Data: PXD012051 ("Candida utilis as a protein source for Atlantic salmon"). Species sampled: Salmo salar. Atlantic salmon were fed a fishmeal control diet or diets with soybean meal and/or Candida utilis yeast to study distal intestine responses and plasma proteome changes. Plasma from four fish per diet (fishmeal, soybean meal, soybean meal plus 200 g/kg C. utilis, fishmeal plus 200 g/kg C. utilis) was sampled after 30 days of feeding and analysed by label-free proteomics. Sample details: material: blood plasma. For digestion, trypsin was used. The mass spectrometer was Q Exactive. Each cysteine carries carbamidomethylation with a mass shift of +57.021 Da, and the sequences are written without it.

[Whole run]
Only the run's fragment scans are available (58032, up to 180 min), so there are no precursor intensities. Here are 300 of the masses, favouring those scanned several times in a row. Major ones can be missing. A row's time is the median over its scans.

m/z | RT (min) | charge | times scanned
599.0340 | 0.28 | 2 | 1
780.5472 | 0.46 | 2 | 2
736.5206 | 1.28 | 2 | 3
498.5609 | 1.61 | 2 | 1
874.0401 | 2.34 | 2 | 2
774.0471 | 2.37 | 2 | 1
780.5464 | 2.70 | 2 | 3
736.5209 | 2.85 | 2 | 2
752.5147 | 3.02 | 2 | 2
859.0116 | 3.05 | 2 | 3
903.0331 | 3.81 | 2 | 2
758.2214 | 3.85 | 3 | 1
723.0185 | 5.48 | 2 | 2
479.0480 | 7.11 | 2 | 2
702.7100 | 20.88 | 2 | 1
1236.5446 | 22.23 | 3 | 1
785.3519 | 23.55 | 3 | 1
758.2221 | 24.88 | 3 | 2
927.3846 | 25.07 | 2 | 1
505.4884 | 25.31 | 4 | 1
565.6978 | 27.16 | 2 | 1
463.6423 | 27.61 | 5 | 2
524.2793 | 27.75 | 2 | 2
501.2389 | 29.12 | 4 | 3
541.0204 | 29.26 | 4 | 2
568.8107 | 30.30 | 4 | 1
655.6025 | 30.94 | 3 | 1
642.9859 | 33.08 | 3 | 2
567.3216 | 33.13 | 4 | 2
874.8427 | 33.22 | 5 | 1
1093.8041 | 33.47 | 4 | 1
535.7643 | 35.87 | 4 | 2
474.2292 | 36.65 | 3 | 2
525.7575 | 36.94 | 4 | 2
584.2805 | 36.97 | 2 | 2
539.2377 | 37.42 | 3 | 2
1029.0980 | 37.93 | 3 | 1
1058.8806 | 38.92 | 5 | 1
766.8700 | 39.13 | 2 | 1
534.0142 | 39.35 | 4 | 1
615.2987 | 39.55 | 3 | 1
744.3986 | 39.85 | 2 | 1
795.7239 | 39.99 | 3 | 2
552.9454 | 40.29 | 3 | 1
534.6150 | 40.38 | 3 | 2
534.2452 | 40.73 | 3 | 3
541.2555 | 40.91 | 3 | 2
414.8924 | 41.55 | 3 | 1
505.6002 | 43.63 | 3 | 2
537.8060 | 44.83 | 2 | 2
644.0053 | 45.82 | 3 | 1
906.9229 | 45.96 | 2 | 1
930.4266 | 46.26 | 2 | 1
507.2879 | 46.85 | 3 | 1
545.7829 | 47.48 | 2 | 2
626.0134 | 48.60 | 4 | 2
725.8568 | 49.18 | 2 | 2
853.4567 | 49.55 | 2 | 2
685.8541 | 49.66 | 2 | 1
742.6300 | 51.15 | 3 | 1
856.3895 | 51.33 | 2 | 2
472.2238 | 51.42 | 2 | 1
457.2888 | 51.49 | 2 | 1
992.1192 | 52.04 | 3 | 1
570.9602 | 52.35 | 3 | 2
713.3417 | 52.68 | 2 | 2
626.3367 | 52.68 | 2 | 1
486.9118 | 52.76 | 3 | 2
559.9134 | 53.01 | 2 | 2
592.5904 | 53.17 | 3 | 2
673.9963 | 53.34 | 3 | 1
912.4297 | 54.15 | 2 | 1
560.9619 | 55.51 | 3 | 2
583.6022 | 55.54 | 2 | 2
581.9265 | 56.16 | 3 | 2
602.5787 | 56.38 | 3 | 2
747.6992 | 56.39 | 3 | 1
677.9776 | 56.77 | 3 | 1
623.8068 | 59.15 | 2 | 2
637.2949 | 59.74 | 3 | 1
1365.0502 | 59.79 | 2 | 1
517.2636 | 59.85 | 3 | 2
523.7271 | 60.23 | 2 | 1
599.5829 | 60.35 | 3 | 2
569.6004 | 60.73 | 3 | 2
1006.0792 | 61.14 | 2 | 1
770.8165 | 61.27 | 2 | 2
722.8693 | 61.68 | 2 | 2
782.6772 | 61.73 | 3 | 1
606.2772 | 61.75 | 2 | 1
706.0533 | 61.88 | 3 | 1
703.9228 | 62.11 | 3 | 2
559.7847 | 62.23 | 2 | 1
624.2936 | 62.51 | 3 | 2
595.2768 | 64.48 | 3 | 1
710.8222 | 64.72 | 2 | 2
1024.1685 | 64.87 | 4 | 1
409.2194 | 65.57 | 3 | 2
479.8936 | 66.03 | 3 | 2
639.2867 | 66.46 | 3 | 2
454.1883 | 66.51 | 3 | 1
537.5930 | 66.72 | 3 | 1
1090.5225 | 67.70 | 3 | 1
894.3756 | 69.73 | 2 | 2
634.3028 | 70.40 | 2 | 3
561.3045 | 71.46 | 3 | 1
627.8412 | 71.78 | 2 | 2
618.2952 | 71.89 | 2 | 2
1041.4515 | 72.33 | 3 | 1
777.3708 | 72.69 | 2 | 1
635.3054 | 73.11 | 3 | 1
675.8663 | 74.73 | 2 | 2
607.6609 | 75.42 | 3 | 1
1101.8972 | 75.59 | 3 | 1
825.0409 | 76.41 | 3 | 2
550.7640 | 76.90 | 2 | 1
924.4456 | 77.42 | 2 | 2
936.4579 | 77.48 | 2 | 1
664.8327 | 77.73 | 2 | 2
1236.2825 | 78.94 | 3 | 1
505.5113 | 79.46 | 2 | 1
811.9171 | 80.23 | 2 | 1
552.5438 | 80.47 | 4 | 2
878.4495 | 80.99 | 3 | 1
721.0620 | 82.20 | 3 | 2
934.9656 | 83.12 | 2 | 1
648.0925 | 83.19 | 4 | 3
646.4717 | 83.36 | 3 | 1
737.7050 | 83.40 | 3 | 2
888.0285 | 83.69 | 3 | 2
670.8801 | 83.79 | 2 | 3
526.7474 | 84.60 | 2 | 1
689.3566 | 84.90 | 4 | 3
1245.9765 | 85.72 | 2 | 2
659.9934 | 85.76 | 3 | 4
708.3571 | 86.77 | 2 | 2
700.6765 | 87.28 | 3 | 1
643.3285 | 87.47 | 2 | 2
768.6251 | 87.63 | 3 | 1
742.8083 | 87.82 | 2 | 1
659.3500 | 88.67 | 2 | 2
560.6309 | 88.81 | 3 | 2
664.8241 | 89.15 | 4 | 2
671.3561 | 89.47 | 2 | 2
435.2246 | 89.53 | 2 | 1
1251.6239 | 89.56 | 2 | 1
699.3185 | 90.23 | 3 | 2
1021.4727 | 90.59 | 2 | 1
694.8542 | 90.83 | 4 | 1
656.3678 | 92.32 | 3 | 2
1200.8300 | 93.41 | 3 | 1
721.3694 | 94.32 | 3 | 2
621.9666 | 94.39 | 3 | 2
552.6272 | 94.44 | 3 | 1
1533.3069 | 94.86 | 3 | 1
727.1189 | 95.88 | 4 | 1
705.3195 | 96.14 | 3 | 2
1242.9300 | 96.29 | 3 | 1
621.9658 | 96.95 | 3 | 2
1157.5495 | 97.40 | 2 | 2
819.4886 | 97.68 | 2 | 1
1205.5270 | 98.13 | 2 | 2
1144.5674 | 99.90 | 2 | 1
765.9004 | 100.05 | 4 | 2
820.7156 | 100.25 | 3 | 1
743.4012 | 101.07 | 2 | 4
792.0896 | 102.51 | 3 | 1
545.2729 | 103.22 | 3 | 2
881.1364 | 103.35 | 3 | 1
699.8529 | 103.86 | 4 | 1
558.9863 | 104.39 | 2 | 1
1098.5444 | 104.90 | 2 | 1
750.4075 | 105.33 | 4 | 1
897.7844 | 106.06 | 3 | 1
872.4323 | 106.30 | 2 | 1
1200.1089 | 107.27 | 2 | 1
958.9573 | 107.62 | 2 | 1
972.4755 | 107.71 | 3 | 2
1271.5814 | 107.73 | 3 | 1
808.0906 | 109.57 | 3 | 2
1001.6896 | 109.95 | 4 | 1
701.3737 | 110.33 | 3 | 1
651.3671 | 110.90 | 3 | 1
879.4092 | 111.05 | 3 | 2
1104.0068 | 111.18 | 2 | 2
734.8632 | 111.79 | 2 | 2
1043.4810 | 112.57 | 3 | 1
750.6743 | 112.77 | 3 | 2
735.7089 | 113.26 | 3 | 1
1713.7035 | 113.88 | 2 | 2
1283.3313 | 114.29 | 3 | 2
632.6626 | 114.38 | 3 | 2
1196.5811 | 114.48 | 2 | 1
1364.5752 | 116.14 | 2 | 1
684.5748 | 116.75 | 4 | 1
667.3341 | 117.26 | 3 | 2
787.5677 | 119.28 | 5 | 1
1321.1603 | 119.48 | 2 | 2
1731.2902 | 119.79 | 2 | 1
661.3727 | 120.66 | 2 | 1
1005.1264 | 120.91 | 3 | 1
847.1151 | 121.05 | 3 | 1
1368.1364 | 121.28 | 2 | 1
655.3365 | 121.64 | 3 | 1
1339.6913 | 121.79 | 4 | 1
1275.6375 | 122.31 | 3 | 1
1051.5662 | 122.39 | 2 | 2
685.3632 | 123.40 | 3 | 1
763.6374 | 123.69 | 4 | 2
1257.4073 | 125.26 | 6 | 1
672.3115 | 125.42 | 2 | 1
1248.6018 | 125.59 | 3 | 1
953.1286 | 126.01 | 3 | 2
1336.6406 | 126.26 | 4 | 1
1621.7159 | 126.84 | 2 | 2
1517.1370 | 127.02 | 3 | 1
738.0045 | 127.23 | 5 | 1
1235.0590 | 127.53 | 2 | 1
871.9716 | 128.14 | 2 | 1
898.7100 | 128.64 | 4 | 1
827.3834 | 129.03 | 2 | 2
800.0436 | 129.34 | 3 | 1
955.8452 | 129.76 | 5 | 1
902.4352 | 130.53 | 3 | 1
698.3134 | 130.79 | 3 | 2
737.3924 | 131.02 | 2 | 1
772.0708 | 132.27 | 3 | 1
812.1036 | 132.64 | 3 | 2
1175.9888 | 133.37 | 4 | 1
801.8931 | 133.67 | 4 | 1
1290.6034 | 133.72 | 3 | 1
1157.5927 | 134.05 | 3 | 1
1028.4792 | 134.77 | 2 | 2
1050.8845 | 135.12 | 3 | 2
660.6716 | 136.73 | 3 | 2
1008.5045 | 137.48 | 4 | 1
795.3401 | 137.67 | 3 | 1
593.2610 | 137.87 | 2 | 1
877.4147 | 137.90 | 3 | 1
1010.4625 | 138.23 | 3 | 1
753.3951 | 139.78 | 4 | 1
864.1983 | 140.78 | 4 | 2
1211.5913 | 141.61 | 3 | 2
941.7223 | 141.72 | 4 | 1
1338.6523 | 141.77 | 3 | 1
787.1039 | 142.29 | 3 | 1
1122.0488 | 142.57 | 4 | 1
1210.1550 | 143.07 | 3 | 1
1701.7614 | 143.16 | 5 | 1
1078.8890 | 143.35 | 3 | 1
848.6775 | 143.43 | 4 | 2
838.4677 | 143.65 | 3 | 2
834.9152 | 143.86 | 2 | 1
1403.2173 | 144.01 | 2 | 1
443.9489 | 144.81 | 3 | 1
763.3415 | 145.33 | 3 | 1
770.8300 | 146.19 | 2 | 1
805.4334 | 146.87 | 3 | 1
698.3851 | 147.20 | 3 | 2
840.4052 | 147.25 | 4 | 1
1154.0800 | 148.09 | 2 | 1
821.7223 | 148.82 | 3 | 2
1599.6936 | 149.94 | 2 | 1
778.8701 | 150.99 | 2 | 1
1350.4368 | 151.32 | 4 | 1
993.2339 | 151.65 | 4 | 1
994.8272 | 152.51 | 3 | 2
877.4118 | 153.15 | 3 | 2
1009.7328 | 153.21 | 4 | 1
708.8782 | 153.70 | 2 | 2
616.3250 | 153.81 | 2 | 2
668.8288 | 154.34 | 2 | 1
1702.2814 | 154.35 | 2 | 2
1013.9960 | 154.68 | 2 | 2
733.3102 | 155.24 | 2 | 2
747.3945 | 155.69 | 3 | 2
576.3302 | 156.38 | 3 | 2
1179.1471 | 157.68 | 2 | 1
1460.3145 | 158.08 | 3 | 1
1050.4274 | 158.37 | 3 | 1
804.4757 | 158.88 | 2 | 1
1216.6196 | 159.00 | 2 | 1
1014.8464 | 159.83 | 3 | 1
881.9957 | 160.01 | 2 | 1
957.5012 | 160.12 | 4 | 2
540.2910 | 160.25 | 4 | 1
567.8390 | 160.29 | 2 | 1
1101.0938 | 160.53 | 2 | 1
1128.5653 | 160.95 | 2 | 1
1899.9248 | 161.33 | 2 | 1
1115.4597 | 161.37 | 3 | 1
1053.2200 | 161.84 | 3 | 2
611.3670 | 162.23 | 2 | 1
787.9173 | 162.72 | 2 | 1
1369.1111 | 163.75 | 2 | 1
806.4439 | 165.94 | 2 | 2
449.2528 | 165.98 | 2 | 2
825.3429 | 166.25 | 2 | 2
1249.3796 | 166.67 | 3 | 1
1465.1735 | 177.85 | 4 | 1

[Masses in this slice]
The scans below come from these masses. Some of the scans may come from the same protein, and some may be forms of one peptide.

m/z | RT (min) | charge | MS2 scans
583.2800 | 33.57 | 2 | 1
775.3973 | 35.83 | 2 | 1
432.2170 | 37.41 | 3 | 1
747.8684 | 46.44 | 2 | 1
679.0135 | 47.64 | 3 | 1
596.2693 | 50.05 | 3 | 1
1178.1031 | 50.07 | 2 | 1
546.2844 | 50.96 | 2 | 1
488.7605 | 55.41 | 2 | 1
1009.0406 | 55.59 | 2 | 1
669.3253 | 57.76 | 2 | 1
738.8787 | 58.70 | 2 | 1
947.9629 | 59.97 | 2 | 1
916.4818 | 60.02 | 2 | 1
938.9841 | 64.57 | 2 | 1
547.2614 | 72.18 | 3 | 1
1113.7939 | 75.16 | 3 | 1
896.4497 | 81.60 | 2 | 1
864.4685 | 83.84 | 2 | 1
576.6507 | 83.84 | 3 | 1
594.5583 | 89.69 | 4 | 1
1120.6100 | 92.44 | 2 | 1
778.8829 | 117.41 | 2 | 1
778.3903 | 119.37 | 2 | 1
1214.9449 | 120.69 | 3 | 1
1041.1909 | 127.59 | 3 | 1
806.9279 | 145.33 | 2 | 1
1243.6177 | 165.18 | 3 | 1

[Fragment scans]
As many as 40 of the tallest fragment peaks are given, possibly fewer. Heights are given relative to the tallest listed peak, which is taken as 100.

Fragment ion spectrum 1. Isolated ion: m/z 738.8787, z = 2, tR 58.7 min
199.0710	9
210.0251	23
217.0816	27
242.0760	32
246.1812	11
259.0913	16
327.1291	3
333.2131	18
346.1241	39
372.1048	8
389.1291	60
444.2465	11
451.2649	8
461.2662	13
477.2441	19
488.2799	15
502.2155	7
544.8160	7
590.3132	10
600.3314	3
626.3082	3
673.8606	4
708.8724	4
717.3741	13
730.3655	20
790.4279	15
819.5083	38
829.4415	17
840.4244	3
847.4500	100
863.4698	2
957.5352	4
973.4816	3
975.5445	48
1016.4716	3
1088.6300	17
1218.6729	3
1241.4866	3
Best match: [Carbamyl]-SEELKGSLEQSVK
Reliability: 0.90
From: Apolipoprotein A-IV (APOA4, B5X8U6)
Labelled peaks:
| m/z | ion |
|---|---|
| 246.18 | y2+ |
| 333.21 | y3+ |
| 461.27 | y4+ |
| 590.31 | y5+ |
| 790.43 | y7+ |
| 847.45 | y8+ |
| 975.54 | y9+ |
| 488.28 | y9++ |
| 1088.63 | y10+ |
| 544.82 | y10++ |
| 673.86 | y12++ |
| 389.13 | b3+ |
| 502.22 | b4+ |
| 444.25 | y4-NH3+ |
| 829.44 | y8-H2O+ |
| 957.54 | y9-H2O+ |
| 600.33 | y11-H2O++ |
| 242.08 | b2-H2O+ |
| 730.37 | precursor-NH3++ |
| 259.09 | internal EE |

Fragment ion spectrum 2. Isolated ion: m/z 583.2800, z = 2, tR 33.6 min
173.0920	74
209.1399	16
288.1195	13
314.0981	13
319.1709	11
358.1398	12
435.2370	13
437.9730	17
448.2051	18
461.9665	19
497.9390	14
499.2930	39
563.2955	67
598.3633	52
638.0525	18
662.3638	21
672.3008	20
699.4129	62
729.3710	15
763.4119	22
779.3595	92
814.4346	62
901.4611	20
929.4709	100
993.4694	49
Best match: TADDTVQM[Oxidation]IR
Reliability: 0.99
From: Apolipoprotein A-IV (APOA4, B5X8U6)
Labelled peaks:
| m/z | ion |
|---|---|
| 435.24 | y3+ |
| 563.30 | y4+ |
| 662.36 | y5+ |
| 763.41 | y6+ |
| 993.47 | y8+ |
| 173.09 | b2+ |
| 288.12 | b3+ |
| 598.36 | y5-CH4SO+ |
| 699.41 | y6-CH4SO+ |
| 814.43 | y7-CH4SO+ |
| 929.47 | y8-CH4SO+ |

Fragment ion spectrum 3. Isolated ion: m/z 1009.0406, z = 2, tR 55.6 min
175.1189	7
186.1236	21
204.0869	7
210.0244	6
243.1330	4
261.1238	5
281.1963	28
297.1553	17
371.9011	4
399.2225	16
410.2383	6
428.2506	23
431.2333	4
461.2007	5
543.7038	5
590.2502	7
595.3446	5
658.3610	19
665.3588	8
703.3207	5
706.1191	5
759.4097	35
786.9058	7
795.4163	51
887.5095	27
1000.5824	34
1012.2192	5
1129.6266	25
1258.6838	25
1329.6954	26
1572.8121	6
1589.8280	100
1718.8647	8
Best match: GKLEPYAEEIKTQVQQR
Reliability: 0.99
From: Apolipoprotein A-IV (APOA4, B5X8U6)
Labelled peaks:
| m/z | ion |
|---|---|
| 175.12 | y1+ |
| 431.23 | y3+ |
| 658.36 | y5+ |
| 887.51 | y7+ |
| 1000.58 | y8+ |
| 1129.63 | y9+ |
| 1329.70 | y11+ |
| 665.36 | y11++ |
| 1589.83 | y13+ |
| 795.42 | y13++ |
| 1718.86 | y14+ |
| 186.12 | b2+ |
| 428.25 | b4+ |
| 759.41 | b7+ |
| 1258.68 | b11+ |
| 1572.81 | y13-NH3+ |
| 786.91 | y13-NH3++ |
| 281.20 | b3-H2O+ |
| 410.24 | b4-H2O+ |
| 243.13 | internal LE |
| 261.12 | internal PY |
| 461.20 | internal EPYA |

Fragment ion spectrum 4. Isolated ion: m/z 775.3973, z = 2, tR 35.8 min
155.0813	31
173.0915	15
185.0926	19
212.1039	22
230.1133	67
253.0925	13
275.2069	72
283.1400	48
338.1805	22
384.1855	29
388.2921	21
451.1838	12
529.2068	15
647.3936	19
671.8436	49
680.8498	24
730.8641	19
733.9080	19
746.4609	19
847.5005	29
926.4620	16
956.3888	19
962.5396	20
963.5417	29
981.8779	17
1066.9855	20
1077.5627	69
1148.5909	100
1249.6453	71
Best match: ATQTADDTVQMIKK
Reliability: 0.99
From: a variant or close relative of Apolipoprotein A-IV (APOA4, B5X8U6)
Labelled peaks:
| m/z | ion |
|---|---|
| 275.21 | y2+ |
| 388.29 | y3+ |
| 647.39 | y5+ |
| 746.46 | y6+ |
| 847.50 | y7+ |
| 962.54 | y8+ |
| 1077.56 | y9+ |
| 1148.59 | y10+ |
| 1249.65 | y11+ |
| 173.09 | b2+ |
| 680.85 | y12-NH3++ |
| 730.86 | y13-H2O++ |
| 155.08 | b2-H2O+ |
| 283.14 | b3-H2O+ |
| 384.19 | b4-H2O+ |
| 212.10 | internal TQ-H2O |
| 230.11 | internal TQ |

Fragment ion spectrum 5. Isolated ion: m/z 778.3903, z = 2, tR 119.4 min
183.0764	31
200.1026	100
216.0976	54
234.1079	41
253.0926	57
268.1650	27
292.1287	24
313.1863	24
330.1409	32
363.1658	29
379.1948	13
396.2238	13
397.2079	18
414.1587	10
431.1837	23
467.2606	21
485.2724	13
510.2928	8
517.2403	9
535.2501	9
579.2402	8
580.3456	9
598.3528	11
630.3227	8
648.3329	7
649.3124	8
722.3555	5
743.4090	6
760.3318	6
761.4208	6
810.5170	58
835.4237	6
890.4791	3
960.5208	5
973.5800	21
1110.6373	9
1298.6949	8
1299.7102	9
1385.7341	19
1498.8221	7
Best match: AQLTALYQAFTNTN
Reliability: 0.99
From: Apolipoprotein A-IV (APOA4, B5X8U6)
Labelled peaks:
| m/z | ion |
|---|---|
| 234.11 | y2+ |
| 200.10 | b2+ |
| 313.19 | b3+ |
| 485.27 | b5+ |
| 598.35 | b6+ |
| 761.42 | b7+ |
| 960.52 | b9+ |
| 216.10 | y2-H2O+ |
| 330.14 | y3-H2O+ |
| 431.18 | y4-H2O+ |
| 579.24 | y5-NH3+ |
| 183.08 | b2-NH3+ |
| 396.22 | b4-H2O+ |
| 397.21 | b4-NH3+ |
| 467.26 | b5-H2O+ |
| 580.35 | b6-H2O+ |
| 743.41 | b7-H2O+ |
| 292.13 | internal YQ |
| 363.17 | internal YQA |

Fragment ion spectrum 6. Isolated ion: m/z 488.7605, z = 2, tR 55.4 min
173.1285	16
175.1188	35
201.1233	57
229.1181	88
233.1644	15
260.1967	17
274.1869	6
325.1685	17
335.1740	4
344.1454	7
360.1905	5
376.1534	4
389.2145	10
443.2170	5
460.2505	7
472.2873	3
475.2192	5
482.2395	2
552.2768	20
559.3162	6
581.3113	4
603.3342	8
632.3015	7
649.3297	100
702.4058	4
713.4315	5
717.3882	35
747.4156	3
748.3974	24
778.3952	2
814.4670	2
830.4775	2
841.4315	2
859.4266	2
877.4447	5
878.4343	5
Best match: VEVPYVDR
Reliability: 0.95
From: Coagulation factor IX (f9b, A0A1S3RIB5)
Labelled peaks:
| m/z | ion |
|---|---|
| 175.12 | y1+ |
| 389.21 | y3+ |
| 552.28 | y4+ |
| 649.33 | y5+ |
| 325.17 | y5++ |
| 748.40 | y6+ |
| 877.44 | y7+ |
| 229.12 | b2+ |
| 632.30 | y5-NH3+ |
| 859.43 | y7-H2O+ |
| 201.12 | a2+ |
| 360.19 | internal VPY |
| 475.22 | internal PYVD |

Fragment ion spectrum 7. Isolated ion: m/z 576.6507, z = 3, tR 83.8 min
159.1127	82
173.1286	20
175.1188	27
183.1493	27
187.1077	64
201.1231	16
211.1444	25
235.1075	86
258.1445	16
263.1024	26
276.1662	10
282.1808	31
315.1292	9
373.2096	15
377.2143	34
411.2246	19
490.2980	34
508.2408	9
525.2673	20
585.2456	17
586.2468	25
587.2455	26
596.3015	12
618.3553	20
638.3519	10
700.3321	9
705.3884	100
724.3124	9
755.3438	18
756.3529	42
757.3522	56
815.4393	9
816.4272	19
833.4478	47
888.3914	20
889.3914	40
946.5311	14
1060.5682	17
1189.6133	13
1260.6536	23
Best match: SVAPLAENLQSQLTTR
Reliability: 0.99
From: Apolipoprotein A-IV (APOA4, B5X8U6)
Labelled peaks:
| m/z | ion |
|---|---|
| 175.12 | y1+ |
| 276.17 | y2+ |
| 377.21 | y3+ |
| 490.30 | y4+ |
| 618.36 | y5+ |
| 705.39 | y6+ |
| 833.45 | y7+ |
| 946.53 | y8+ |
| 1060.57 | y9+ |
| 1189.61 | y10+ |
| 1260.65 | y11+ |
| 187.11 | b2+ |
| 258.14 | b3+ |
| 815.44 | y7-H2O+ |
| 816.43 | y7-NH3+ |
| 159.11 | a2+ |
| 183.15 | internal PL-CO |
| 211.14 | internal PL |
| 282.18 | internal APL |
| 315.13 | internal AEN |
| 411.22 | internal PLAE |
| 525.27 | internal PLAEN |
| 638.35 | internal PLAENL |

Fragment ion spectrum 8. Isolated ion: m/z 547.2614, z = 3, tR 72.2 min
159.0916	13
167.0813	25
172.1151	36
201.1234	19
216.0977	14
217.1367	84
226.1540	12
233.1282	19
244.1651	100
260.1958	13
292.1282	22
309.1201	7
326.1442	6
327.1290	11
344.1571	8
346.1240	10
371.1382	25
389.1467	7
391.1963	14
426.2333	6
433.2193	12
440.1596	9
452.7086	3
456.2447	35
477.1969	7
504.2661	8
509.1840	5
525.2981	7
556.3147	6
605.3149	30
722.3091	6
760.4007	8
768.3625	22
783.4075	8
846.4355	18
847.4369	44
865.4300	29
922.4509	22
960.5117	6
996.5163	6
Best match: EMQSQLGPYTDELK via the M+1 peak
Reliability: 0.98
From: Apolipoprotein A-IV (APOA4, B5X8U6)
Labelled peaks:
| m/z | ion |
|---|---|
| 260.20 | y2+ |
| 504.27 | y4+ |
| 605.31 | y5+ |
| 865.43 | y7+ |
| 433.22 | y7++ |
| 922.45 | y8+ |
| 389.15 | b3+ |
| 371.14 | b3-H2O+ |
| 326.14 | internal QSQ-H2O |
| 344.16 | internal QSQ |
| 346.12 | internal TDE |
| 477.20 | internal PYTD |
| 509.18 | internal YTDE |

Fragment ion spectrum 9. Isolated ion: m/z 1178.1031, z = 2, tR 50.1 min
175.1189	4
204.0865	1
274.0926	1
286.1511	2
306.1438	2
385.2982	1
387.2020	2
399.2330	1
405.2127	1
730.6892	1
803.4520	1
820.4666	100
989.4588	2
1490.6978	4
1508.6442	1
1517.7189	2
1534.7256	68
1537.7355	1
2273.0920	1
Best match: unassigned

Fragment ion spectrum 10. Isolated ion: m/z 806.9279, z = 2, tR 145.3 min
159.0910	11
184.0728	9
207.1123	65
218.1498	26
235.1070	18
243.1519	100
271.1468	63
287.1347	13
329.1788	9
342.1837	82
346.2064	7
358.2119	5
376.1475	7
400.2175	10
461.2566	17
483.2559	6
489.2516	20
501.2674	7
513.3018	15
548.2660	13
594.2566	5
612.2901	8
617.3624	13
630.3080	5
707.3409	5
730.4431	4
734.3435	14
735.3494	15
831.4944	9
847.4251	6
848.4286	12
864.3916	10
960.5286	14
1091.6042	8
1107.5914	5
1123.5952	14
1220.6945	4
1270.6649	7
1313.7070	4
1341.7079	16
Best match: unassigned

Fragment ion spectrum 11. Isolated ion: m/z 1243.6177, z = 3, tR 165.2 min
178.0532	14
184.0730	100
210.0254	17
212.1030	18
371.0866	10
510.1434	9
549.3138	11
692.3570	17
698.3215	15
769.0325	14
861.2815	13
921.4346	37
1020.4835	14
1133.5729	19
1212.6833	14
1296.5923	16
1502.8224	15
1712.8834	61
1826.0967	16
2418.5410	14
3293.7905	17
Best match: unknown

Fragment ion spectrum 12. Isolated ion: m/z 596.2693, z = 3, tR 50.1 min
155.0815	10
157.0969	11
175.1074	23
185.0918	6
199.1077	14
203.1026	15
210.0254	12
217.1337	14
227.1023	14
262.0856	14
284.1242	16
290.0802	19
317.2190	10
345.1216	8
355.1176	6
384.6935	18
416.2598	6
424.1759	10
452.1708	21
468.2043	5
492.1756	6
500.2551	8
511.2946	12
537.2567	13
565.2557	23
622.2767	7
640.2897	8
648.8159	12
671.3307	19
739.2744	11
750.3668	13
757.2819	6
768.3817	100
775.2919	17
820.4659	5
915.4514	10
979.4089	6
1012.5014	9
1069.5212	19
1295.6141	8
Best match: TTCEPEGPFPCGHLGK
Reliability: 0.99
From: Coagulation factor IX (f9b, A0A1S3RIB5)
Labelled peaks:
| m/z | ion |
|---|---|
| 317.22 | y3+ |
| 511.29 | y5+ |
| 671.33 | y6+ |
| 768.38 | y7+ |
| 384.69 | y7++ |
| 915.45 | y8+ |
| 1012.50 | y9+ |
| 1069.52 | y10+ |
| 1295.61 | y12+ |
| 203.10 | b2+ |
| 492.18 | b4+ |
| 775.29 | b7+ |
| 185.09 | b2-H2O+ |
| 345.12 | b3-H2O+ |
| 757.28 | b7-H2O+ |
| 175.11 | a2+ |
| 155.08 | internal GP |
| 199.11 | internal EP-CO |
| 227.10 | internal EP |
| 262.09 | internal TC |
| 284.12 | internal PEG |
| 290.08 | internal CE |
| 355.12 | internal CGH |
| 452.17 | internal PCGH |
| 468.20 | internal CGHL |
| 565.26 | internal PCGHL |
| 622.28 | internal PCGHLG |

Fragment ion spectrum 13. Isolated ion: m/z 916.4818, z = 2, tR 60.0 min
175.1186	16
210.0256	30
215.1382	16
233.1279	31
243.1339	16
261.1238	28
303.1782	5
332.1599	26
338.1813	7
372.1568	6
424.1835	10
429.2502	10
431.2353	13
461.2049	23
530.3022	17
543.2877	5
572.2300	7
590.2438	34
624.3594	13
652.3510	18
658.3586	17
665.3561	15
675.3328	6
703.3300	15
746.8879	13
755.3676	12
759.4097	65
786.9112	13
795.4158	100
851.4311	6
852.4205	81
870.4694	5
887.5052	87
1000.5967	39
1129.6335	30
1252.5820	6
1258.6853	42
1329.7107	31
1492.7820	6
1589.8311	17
Compared with scan 3, the neutral mass is about 185.12 Da lighter. Recurring here: that scan's y5+, y7+, y8+, y9+, y11+, y11++, y13+ and y13++. Shifted by that mass: scan 3's b4+ to 243.13 (b2+ here).
Best match: LEPYAEEIKTQVQQR
Reliability: 0.99
From: Apolipoprotein A-IV (APOA4, B5X8U6)
Labelled peaks:
| m/z | ion |
|---|---|
| 175.12 | y1+ |
| 303.18 | y2+ |
| 431.24 | y3+ |
| 530.30 | y4+ |
| 658.36 | y5+ |
| 759.41 | y6+ |
| 887.51 | y7+ |
| 1000.60 | y8+ |
| 1129.63 | y9+ |
| 1258.69 | y10+ |
| 1329.71 | y11+ |
| 665.36 | y11++ |
| 1492.78 | y12+ |
| 746.89 | y12++ |
| 1589.83 | y13+ |
| 795.42 | y13++ |
| 243.13 | b2+ |
| 703.33 | b6+ |
| 870.47 | y7-NH3+ |
| 786.91 | y13-NH3++ |
| 851.43 | y14-NH3++ |
| 215.14 | a2+ |
| 675.33 | a6+ |
| 233.13 | internal PY-CO |
| 261.12 | internal PY |
| 332.16 | internal PYA |
| 461.20 | internal EPYA |
| 590.24 | internal PYAEE |

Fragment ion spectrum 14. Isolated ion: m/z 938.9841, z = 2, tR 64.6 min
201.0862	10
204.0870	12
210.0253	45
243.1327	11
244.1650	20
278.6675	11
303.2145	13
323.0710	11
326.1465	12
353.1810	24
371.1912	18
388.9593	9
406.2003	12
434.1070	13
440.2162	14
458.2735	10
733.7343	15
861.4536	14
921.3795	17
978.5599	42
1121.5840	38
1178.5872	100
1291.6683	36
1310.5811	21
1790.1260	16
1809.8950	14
Best match: ELQSQLGPYTDELKQK
Reliability: 0.90
From: a variant or close relative of Apolipoprotein A-IV (APOA4, B5X8U6)
Labelled peaks:
| m/z | ion |
|---|---|
| 861.45 | y7+ |
| 1121.58 | y9+ |
| 1178.59 | y10+ |
| 1291.67 | y11+ |
| 243.13 | b2+ |
| 371.19 | b3+ |
| 353.18 | b3-H2O+ |
| 440.22 | b4-H2O+ |

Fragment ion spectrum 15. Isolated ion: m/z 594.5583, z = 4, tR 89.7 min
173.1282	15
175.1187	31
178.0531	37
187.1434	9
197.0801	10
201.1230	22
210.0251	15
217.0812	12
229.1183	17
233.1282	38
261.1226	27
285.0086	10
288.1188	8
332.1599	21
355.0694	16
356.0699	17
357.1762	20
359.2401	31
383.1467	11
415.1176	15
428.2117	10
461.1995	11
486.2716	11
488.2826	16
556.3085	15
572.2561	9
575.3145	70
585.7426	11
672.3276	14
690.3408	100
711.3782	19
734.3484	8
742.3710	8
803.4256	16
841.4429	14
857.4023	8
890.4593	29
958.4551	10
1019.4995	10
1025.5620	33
Best match: VEQLKQDLAPYAESLDSEALR
Reliability: 0.99
From: Apolipoprotein A-IV (APOA4, B5X8U6)
Labelled peaks:
| m/z | ion |
|---|---|
| 175.12 | y1+ |
| 359.24 | y3+ |
| 488.28 | y4+ |
| 575.31 | y5+ |
| 690.34 | y6+ |
| 803.43 | y7+ |
| 890.46 | y8+ |
| 1019.50 | y9+ |
| 229.12 | b2+ |
| 357.18 | b3+ |
| 841.44 | b7+ |
| 1025.56 | b9+ |
| 672.33 | y6-H2O+ |
| 201.12 | a2+ |
| 217.08 | internal ES |
| 233.13 | internal PY-CO |
| 261.12 | internal PY |
| 288.12 | internal AES |
| 332.16 | internal APY |
| 428.21 | internal QDLA |
| 461.20 | internal PYAE |

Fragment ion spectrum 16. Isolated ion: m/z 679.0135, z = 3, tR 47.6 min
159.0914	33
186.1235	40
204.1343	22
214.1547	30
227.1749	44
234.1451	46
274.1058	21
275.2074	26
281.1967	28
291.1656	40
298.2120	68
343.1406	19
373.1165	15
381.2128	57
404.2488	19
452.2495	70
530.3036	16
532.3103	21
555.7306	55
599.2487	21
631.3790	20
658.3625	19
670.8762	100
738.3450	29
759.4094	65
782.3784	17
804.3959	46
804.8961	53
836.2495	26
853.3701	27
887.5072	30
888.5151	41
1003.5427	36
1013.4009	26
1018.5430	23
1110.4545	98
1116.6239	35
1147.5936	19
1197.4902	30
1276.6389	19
Best match: GKLEPYAEEMKTQVQQR
Reliability: 0.99
From: a variant or close relative of Apolipoprotein A-IV (APOA4, B5X8U6)
Labelled peaks:
| m/z | ion |
|---|---|
| 530.30 | y4+ |
| 658.36 | y5+ |
| 887.51 | y7+ |
| 1018.54 | y8+ |
| 1147.59 | y9+ |
| 804.40 | y13++ |
| 186.12 | b2+ |
| 759.41 | b7+ |
| 1276.64 | b11+ |
| 281.20 | b3-H2O+ |
| 804.90 | y13++ 13C |

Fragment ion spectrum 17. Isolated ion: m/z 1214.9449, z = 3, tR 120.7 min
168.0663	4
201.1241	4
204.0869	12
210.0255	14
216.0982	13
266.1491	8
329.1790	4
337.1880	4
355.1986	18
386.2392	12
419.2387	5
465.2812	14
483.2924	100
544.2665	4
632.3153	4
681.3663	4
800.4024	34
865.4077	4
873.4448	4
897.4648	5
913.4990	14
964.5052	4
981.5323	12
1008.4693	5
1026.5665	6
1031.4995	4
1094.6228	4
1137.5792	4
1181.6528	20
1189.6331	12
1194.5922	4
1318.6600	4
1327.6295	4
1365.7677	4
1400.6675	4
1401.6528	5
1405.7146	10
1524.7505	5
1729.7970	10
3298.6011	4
Best match: SQLGQDVNDRITESADVASQYAISLQEQLPPAAK
Reliability: 0.45
Other candidates: SQLGQDVNDRITESADVASQYAISIQEQLPPAAK, probability 0.45
The sequence fits with Ile and with Leu.
From: Apolipoprotein A-IV (APOA4, B5X8U6)
Labelled peaks for the leading candidate:
| m/z | ion |
|---|---|
| 386.24 | y4+ |
| 483.29 | y5+ |
| 981.53 | y9+ |
| 1094.62 | y10+ |
| 1181.65 | y11+ |
| 1365.77 | y13+ |
| 216.10 | b2+ |
| 329.18 | b3+ |
| 1729.80 | b16+ |
| 865.41 | b16++ |
| 201.12 | y2-NH3+ |
| 964.51 | y9-NH3+ |
| 266.15 | internal PPA |
| 337.19 | internal PPAA |

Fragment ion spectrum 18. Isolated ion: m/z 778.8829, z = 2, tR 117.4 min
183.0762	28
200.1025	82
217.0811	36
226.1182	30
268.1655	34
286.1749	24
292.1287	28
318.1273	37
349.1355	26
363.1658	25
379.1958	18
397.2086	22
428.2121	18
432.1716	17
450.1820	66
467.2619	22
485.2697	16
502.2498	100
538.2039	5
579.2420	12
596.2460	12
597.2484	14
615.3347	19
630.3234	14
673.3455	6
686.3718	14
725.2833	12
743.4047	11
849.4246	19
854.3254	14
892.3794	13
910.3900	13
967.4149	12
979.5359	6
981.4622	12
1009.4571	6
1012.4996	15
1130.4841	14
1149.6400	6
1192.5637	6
Best match: AQLTALYQAFTN[Deamidated]TN
Reliability: 0.50
Other candidates: AQLTALYQAFTNTN[Deamidated], probability 0.35
The peaks do not settle the modification site.
From: Apolipoprotein A-IV (APOA4, B5X8U6)
Labelled peaks for the leading candidate:
| m/z | ion |
|---|---|
| 349.14 | y3+ |
| 450.18 | y4+ |
| 597.25 | y5+ |
| 200.10 | b2+ |
| 485.27 | b5+ |
| 217.08 | y2-NH3+ |
| 432.17 | y4-H2O+ |
| 579.24 | y5-H2O+ |
| 183.08 | b2-NH3+ |
| 397.21 | b4-NH3+ |
| 467.26 | b5-H2O+ |
| 743.40 | b7-H2O+ |
| 268.17 | internal LTA-H2O |
| 286.17 | internal LTA |
| 318.13 | internal TN[Deamidated]T |
| 363.17 | internal YQA |

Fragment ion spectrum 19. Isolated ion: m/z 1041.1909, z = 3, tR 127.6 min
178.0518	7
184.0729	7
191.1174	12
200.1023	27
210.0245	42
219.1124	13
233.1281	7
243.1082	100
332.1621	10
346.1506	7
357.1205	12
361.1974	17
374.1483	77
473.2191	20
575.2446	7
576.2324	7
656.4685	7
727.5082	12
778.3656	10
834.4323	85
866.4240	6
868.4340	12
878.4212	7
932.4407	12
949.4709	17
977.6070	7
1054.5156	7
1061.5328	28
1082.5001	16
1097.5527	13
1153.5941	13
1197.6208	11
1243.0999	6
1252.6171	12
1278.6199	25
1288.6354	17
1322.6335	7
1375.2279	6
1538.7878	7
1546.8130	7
Best match: [Carbamyl]-AQMVQQSLAPYAEDLKDKLDPYAQDLK
Reliability: 0.35
From: Apolipoprotein A-IV (APOA4, B5X8U6), if the peptide is right
Labelled peaks:
| m/z | ion |
|---|---|
| 834.43 | y7+ |
| 949.47 | y8+ |
| 1061.53 | y18++ |
| 1153.59 | y20++ |
| 243.11 | b2+ |
| 374.15 | b3+ |
| 473.22 | b4+ |
| 1097.55 | b10+ |
| 932.44 | y8-NH3+ |
| 1288.64 | y11-NH3+ |
| 1252.62 | y22-NH3++ |
| 357.12 | b3-NH3+ |
| 346.15 | a3+ |
| 200.10 | internal AQ |
| 332.16 | internal APY |
| 575.24 | internal PYAQD |
| 576.23 | internal PYAED |

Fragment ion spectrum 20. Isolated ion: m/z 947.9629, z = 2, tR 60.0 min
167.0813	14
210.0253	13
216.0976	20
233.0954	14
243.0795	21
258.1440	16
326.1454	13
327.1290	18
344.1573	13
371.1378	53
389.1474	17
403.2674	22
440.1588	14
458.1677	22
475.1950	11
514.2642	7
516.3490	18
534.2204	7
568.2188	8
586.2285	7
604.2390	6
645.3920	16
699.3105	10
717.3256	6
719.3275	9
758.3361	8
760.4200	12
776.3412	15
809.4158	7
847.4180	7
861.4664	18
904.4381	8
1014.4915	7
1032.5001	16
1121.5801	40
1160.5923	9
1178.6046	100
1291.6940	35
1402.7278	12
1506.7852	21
Best match: EMQSQLGPYTDELKQK
Reliability: 0.99
From: Apolipoprotein A-IV (APOA4, B5X8U6)
Labelled peaks:
| m/z | ion |
|---|---|
| 403.27 | y3+ |
| 516.35 | y4+ |
| 645.39 | y5+ |
| 760.42 | y6+ |
| 861.47 | y7+ |
| 1121.58 | y9+ |
| 1178.60 | y10+ |
| 1291.69 | y11+ |
| 1506.79 | y13+ |
| 389.15 | b3+ |
| 604.24 | b5+ |
| 717.33 | b6+ |
| 258.14 | y2-NH3+ |
| 1160.59 | y10-H2O+ |
| 1402.73 | y12-NH3+ |
| 809.42 | y14-NH3++ |
| 243.08 | b2-H2O+ |
| 371.14 | b3-H2O+ |
| 458.17 | b4-H2O+ |
| 586.23 | b5-H2O+ |
| 699.31 | b6-H2O+ |
| 233.10 | a2+ |
| 216.10 | internal QS |
| 326.15 | internal QSQ-H2O |
| 344.16 | internal QSQ |
| 475.20 | internal MQSQ |
| 719.33 | internal PYTDEL |

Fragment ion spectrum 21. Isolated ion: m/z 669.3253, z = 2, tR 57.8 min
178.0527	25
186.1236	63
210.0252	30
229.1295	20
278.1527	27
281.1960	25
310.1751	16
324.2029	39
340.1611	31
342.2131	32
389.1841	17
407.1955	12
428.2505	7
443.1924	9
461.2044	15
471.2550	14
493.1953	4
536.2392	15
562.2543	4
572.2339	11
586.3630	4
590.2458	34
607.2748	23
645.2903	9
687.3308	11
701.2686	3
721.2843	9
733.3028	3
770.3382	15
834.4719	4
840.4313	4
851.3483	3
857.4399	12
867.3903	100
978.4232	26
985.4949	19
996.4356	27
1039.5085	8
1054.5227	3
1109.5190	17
Best match: [Carbamyl]-GKLEPYAEEMK
Reliability: 0.80
Other candidates: GK[Carbamyl]LEPYAEEMK, probability 0.05
The peaks do not settle the modification site.
From: a variant or close relative of Apolipoprotein A-IV (APOA4, B5X8U6)
Labelled peaks for the leading candidate:
| m/z | ion |
|---|---|
| 278.15 | y2+ |
| 407.20 | y3+ |
| 536.24 | y4+ |
| 607.27 | y5+ |
| 770.34 | y6+ |
| 867.39 | y7+ |
| 996.44 | y8+ |
| 1109.52 | y9+ |
| 229.13 | b2+ |
| 342.21 | b3+ |
| 471.26 | b4+ |
| 389.18 | y3-H2O+ |
| 590.25 | y5-NH3+ |
| 978.42 | y8-H2O+ |
| 324.20 | b3-H2O+ |
| 461.20 | internal EPYA |
| 493.20 | internal YAEE |
| 721.28 | internal PYAEEM |

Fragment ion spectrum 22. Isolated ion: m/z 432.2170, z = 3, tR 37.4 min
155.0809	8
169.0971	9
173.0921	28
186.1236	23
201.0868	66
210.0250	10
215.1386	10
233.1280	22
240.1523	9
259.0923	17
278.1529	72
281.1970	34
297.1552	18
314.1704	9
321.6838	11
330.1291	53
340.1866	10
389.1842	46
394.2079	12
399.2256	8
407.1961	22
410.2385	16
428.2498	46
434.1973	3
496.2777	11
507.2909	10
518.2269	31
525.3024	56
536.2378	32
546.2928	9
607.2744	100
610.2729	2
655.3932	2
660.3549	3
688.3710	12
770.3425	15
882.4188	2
Relative to scan 16, the neutral mass is about 740.39 Da lighter. Recurring here: scan 16's b2+. Moved by the same mass, divided by the ion's charge: that scan's y8+ to 278.15 (y2+ here), y9+ to 407.20 (y3+ here), y13++ to 434.20 (y7++ here).
Best match: GKLEPYAEEMK
Reliability: 0.99
From: a variant or close relative of Apolipoprotein A-IV (APOA4, B5X8U6)
Labelled peaks:
| m/z | ion |
|---|---|
| 278.15 | y2+ |
| 407.20 | y3+ |
| 536.24 | y4+ |
| 607.27 | y5+ |
| 770.34 | y6+ |
| 434.20 | y7++ |
| 186.12 | b2+ |
| 428.25 | b4+ |
| 525.30 | b5+ |
| 688.37 | b6+ |
| 389.18 | y3-H2O+ |
| 518.23 | y4-H2O+ |
| 169.10 | b2-NH3+ |
| 281.20 | b3-H2O+ |
| 410.24 | b4-H2O+ |
| 507.29 | b5-H2O+ |
| 173.09 | internal AE-CO |
| 201.09 | internal AE |
| 259.09 | internal EE |
| 330.13 | internal AEE |
| 340.19 | internal LEP |

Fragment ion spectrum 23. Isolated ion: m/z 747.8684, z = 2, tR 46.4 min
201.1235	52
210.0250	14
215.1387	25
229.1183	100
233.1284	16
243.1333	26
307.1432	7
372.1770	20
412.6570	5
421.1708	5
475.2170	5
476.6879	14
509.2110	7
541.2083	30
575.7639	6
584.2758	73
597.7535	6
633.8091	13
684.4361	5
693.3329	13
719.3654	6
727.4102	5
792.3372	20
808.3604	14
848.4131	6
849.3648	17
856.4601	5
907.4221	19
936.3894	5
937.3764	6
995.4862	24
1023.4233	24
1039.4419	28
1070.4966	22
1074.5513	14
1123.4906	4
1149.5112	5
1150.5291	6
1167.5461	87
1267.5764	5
Relative to scan 6, the neutral mass is about 518.22 Da heavier. Shared peaks include that scan's b2+. Shifted by that mass, divided by the ion's charge: that scan's y1+ to 693.33 (y5+ here), y3+ to 907.42 (y7+ here), y4+ to 1070.50 (y8+ here), y5+ to 1167.55 (y9+ here), y5++ to 584.28 (y9++ here).
Best match: VEVPYVDRTECK
Reliability: 0.99
From: Coagulation factor IX (f9b, A0A1S3RIB5)
Labelled peaks:
| m/z | ion |
|---|---|
| 307.14 | y2+ |
| 693.33 | y5+ |
| 808.36 | y6+ |
| 907.42 | y7+ |
| 1070.50 | y8+ |
| 1167.55 | y9+ |
| 584.28 | y9++ |
| 633.81 | y10++ |
| 229.12 | b2+ |
| 575.76 | y9-NH3++ |
| 201.12 | a2+ |
| 475.22 | internal PYVD |

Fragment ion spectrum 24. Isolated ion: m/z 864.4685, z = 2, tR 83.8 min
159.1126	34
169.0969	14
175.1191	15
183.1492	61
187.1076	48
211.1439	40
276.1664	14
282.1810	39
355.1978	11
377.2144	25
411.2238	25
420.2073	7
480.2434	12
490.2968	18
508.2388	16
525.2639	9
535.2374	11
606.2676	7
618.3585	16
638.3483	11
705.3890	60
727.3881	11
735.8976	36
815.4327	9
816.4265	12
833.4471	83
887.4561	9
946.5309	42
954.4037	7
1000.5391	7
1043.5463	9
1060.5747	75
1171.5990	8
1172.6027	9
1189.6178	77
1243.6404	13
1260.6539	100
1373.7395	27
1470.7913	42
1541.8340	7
The same neutral mass as scan 7, at another charge and at about the same time. Recurring here: that scan's y4+, y5+, y6+, y7+, y8+, y9+, y10+ and y11+.
Best match: SVAPLAENLQSQLTTR
Reliability: 0.99
From: Apolipoprotein A-IV (APOA4, B5X8U6)
Labelled peaks:
| m/z | ion |
|---|---|
| 175.12 | y1+ |
| 276.17 | y2+ |
| 377.21 | y3+ |
| 490.30 | y4+ |
| 618.36 | y5+ |
| 705.39 | y6+ |
| 833.45 | y7+ |
| 946.53 | y8+ |
| 1060.57 | y9+ |
| 1189.62 | y10+ |
| 1260.65 | y11+ |
| 1373.74 | y12+ |
| 1470.79 | y13+ |
| 735.90 | y13++ |
| 1541.83 | y14+ |
| 187.11 | b2+ |
| 355.20 | b4+ |
| 815.43 | y7-H2O+ |
| 816.43 | y7-NH3+ |
| 1043.55 | y9-NH3+ |
| 1171.60 | y10-H2O+ |
| 727.39 | y13-NH3++ |
| 169.10 | b2-H2O+ |
| 159.11 | a2+ |
| 183.15 | internal PL-CO |
| 211.14 | internal PL |
| 282.18 | internal APL |
| 411.22 | internal PLAE |
| 525.26 | internal PLAEN |
| 638.35 | internal PLAENL |
| 1172.60 | y10-H2O+ 13C |

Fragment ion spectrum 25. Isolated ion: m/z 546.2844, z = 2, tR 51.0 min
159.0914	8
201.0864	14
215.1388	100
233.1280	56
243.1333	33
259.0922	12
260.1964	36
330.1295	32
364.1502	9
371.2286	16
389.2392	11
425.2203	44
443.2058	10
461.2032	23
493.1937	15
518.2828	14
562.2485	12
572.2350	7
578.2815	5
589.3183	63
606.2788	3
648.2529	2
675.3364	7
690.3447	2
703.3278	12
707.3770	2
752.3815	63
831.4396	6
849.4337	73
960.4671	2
Relative to scan 13, this peptide measures about 740.39 Da lighter. Shared peaks include that scan's b2+ and b6+. Shifted by that mass: that scan's y8+ to 260.20 (y2+ here), y9+ to 389.24 (y3+ here), y10+ to 518.28 (y4+ here), y11+ to 589.32 (y5+ here), y12+ to 752.38 (y6+ here).
Best match: LEPYAEEIK
Reliability: 0.99
From: Apolipoprotein A-IV (APOA4, B5X8U6)
Labelled peaks:
| m/z | ion |
|---|---|
| 260.20 | y2+ |
| 389.24 | y3+ |
| 518.28 | y4+ |
| 589.32 | y5+ |
| 752.38 | y6+ |
| 849.43 | y7+ |
| 425.22 | y7++ |
| 243.13 | b2+ |
| 703.33 | b6+ |
| 371.23 | y3-H2O+ |
| 960.47 | y8-H2O+ |
| 215.14 | a2+ |
| 675.34 | a6+ |
| 201.09 | internal AE |
| 259.09 | internal EE |
| 330.13 | internal AEE |
| 364.15 | internal YAE |
| 461.20 | internal EPYA |
| 493.19 | internal YAEE |

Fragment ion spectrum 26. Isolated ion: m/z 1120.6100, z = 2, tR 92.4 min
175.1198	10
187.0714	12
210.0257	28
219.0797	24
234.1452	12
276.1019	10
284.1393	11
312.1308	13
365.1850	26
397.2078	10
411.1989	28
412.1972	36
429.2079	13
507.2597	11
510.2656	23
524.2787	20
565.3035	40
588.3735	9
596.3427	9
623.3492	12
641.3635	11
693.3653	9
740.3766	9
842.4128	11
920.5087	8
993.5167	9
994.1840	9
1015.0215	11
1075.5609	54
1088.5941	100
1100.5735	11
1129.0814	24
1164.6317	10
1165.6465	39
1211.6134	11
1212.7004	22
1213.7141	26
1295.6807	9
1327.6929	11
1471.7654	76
Best match: IVGGNTVKPGEIPWQVSLMSK
Reliability: 0.90
From: Coagulation factor IX (f9b, A0A1S3RIB5)
Labelled peaks:
| m/z | ion |
|---|---|
| 234.15 | y2+ |
| 365.19 | y3+ |
| 565.30 | y5+ |
| 1075.56 | y9+ |
| 1471.77 | y13+ |
| 641.36 | b7+ |
| 524.28 | b6-H2O+ |
| 623.35 | b7-H2O+ |
| 397.21 | internal PGEI |
| 412.20 | internal PWQ |

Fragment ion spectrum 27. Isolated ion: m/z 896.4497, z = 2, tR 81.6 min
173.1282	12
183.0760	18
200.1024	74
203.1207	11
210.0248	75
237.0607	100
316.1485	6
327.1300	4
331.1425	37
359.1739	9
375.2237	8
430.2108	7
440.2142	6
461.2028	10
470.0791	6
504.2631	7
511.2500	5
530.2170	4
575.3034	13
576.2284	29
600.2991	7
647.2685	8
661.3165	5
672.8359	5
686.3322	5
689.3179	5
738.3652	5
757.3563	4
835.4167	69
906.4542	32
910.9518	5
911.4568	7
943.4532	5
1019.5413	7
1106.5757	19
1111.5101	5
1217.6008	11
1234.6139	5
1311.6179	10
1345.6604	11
Best match: AQMVQQSLAPYAEDLK
Reliability: 0.99
From: Apolipoprotein A-IV (APOA4, B5X8U6)
Labelled peaks:
| m/z | ion |
|---|---|
| 375.22 | y3+ |
| 504.26 | y4+ |
| 575.30 | y5+ |
| 738.37 | y6+ |
| 835.42 | y7+ |
| 906.45 | y8+ |
| 1019.54 | y9+ |
| 1106.58 | y10+ |
| 1234.61 | y11+ |
| 200.10 | b2+ |
| 331.14 | b3+ |
| 430.21 | b4+ |
| 686.33 | b6+ |
| 1217.60 | b11+ |
| 1345.66 | y12-NH3+ |
| 672.84 | y12-H2O++ |
| 183.08 | b2-NH3+ |
| 359.17 | internal QMV |
| 461.20 | internal PYAE |
| 576.23 | internal PYAED |

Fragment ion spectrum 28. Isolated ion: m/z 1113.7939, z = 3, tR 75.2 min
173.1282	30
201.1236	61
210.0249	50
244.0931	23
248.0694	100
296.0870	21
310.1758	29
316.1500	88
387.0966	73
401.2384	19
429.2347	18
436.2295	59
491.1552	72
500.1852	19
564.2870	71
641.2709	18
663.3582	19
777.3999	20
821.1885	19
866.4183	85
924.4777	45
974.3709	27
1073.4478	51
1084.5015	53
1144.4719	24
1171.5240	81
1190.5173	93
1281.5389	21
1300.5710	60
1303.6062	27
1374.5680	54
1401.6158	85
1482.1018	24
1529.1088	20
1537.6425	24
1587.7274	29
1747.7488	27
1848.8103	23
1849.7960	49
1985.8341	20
Best match: [Gln->pyro-Glu]-QCDINNGGCSHFCVLNAQHAVCDCATGYK
Reliability: 0.90
From: Coagulation factor IX (f9b, A0A1S3RIB5)
Labelled peaks:
| m/z | ion |
|---|---|
| 310.18 | y2+ |
| 974.37 | y8+ |
| 1073.45 | y9+ |
| 1144.47 | y10+ |
| 1281.54 | y11+ |
| 641.27 | y11++ |
| 387.10 | b3+ |
| 500.19 | b4+ |

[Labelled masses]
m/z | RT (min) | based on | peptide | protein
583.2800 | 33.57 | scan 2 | TADDTVQM[Oxidation]IR | APOA4
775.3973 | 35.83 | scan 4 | ATQTADDTVQMIKK | a variant or close relative of APOA4
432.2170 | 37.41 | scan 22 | GKLEPYAEEMK | a variant or close relative of APOA4
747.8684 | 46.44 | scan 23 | VEVPYVDRTECK | f9b
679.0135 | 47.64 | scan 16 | GKLEPYAEEMKTQVQQR | a variant or close relative of APOA4
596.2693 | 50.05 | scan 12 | TTCEPEGPFPCGHLGK | f9b
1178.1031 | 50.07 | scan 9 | unknown | -
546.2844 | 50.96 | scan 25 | LEPYAEEIK | APOA4
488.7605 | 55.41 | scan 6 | VEVPYVDR | f9b
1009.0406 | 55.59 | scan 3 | GKLEPYAEEIKTQVQQR | APOA4
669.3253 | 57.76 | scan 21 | [Carbamyl]-GKLEPYAEEMK (site uncertain) | a variant or close relative of APOA4
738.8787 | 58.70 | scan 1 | [Carbamyl]-SEELKGSLEQSVK | APOA4
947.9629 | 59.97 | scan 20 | EMQSQLGPYTDELKQK | APOA4
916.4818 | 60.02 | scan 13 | LEPYAEEIKTQVQQR | APOA4
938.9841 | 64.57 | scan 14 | ELQSQLGPYTDELKQK | a variant or close relative of APOA4
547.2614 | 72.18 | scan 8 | EMQSQLGPYTDELK via the M+1 peak | APOA4
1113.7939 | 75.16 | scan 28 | [Gln->pyro-Glu]-QCDINNGGCSHFCVLNAQHAVCDCATGYK | f9b
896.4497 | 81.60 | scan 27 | AQMVQQSLAPYAEDLK | APOA4
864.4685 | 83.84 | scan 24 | SVAPLAENLQSQLTTR | APOA4
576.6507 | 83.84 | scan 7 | SVAPLAENLQSQLTTR | APOA4
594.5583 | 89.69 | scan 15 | VEQLKQDLAPYAESLDSEALR | APOA4
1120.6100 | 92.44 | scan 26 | IVGGNTVKPGEIPWQVSLMSK | f9b
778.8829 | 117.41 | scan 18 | AQLTALYQAFTN[Deamidated]TN (site uncertain) | APOA4
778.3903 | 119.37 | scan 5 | AQLTALYQAFTNTN | APOA4
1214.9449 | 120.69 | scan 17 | SQLGQDVNDRITESADVASQYAISLQEQLPPAAK (I or L uncertain) | APOA4
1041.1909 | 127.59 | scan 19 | [Carbamyl]-AQMVQQSLAPYAEDLKDKLDPYAQDLK (only a guess) | APOA4, if the peptide is right
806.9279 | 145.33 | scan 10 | unknown | -
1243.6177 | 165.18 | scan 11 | unknown | -

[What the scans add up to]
- Scans 1, 2, 3, 4, 5, 7, 8, 13, 14, 15, 16, 17, 18, 20, 21, 22, 24, 25 and 27: 16 peptides of Apolipoprotein A-IV (APOA4, B5X8U6) or of its close relatives. Scan 19 may belong here too.
- Scans 6, 12, 23, 26 and 28: 5 peptides of Coagulation factor IX (f9b, A0A1S3RIB5). These scans cover residues 130-158, 164-179, 276-296 and 426-437 of its 525 residues.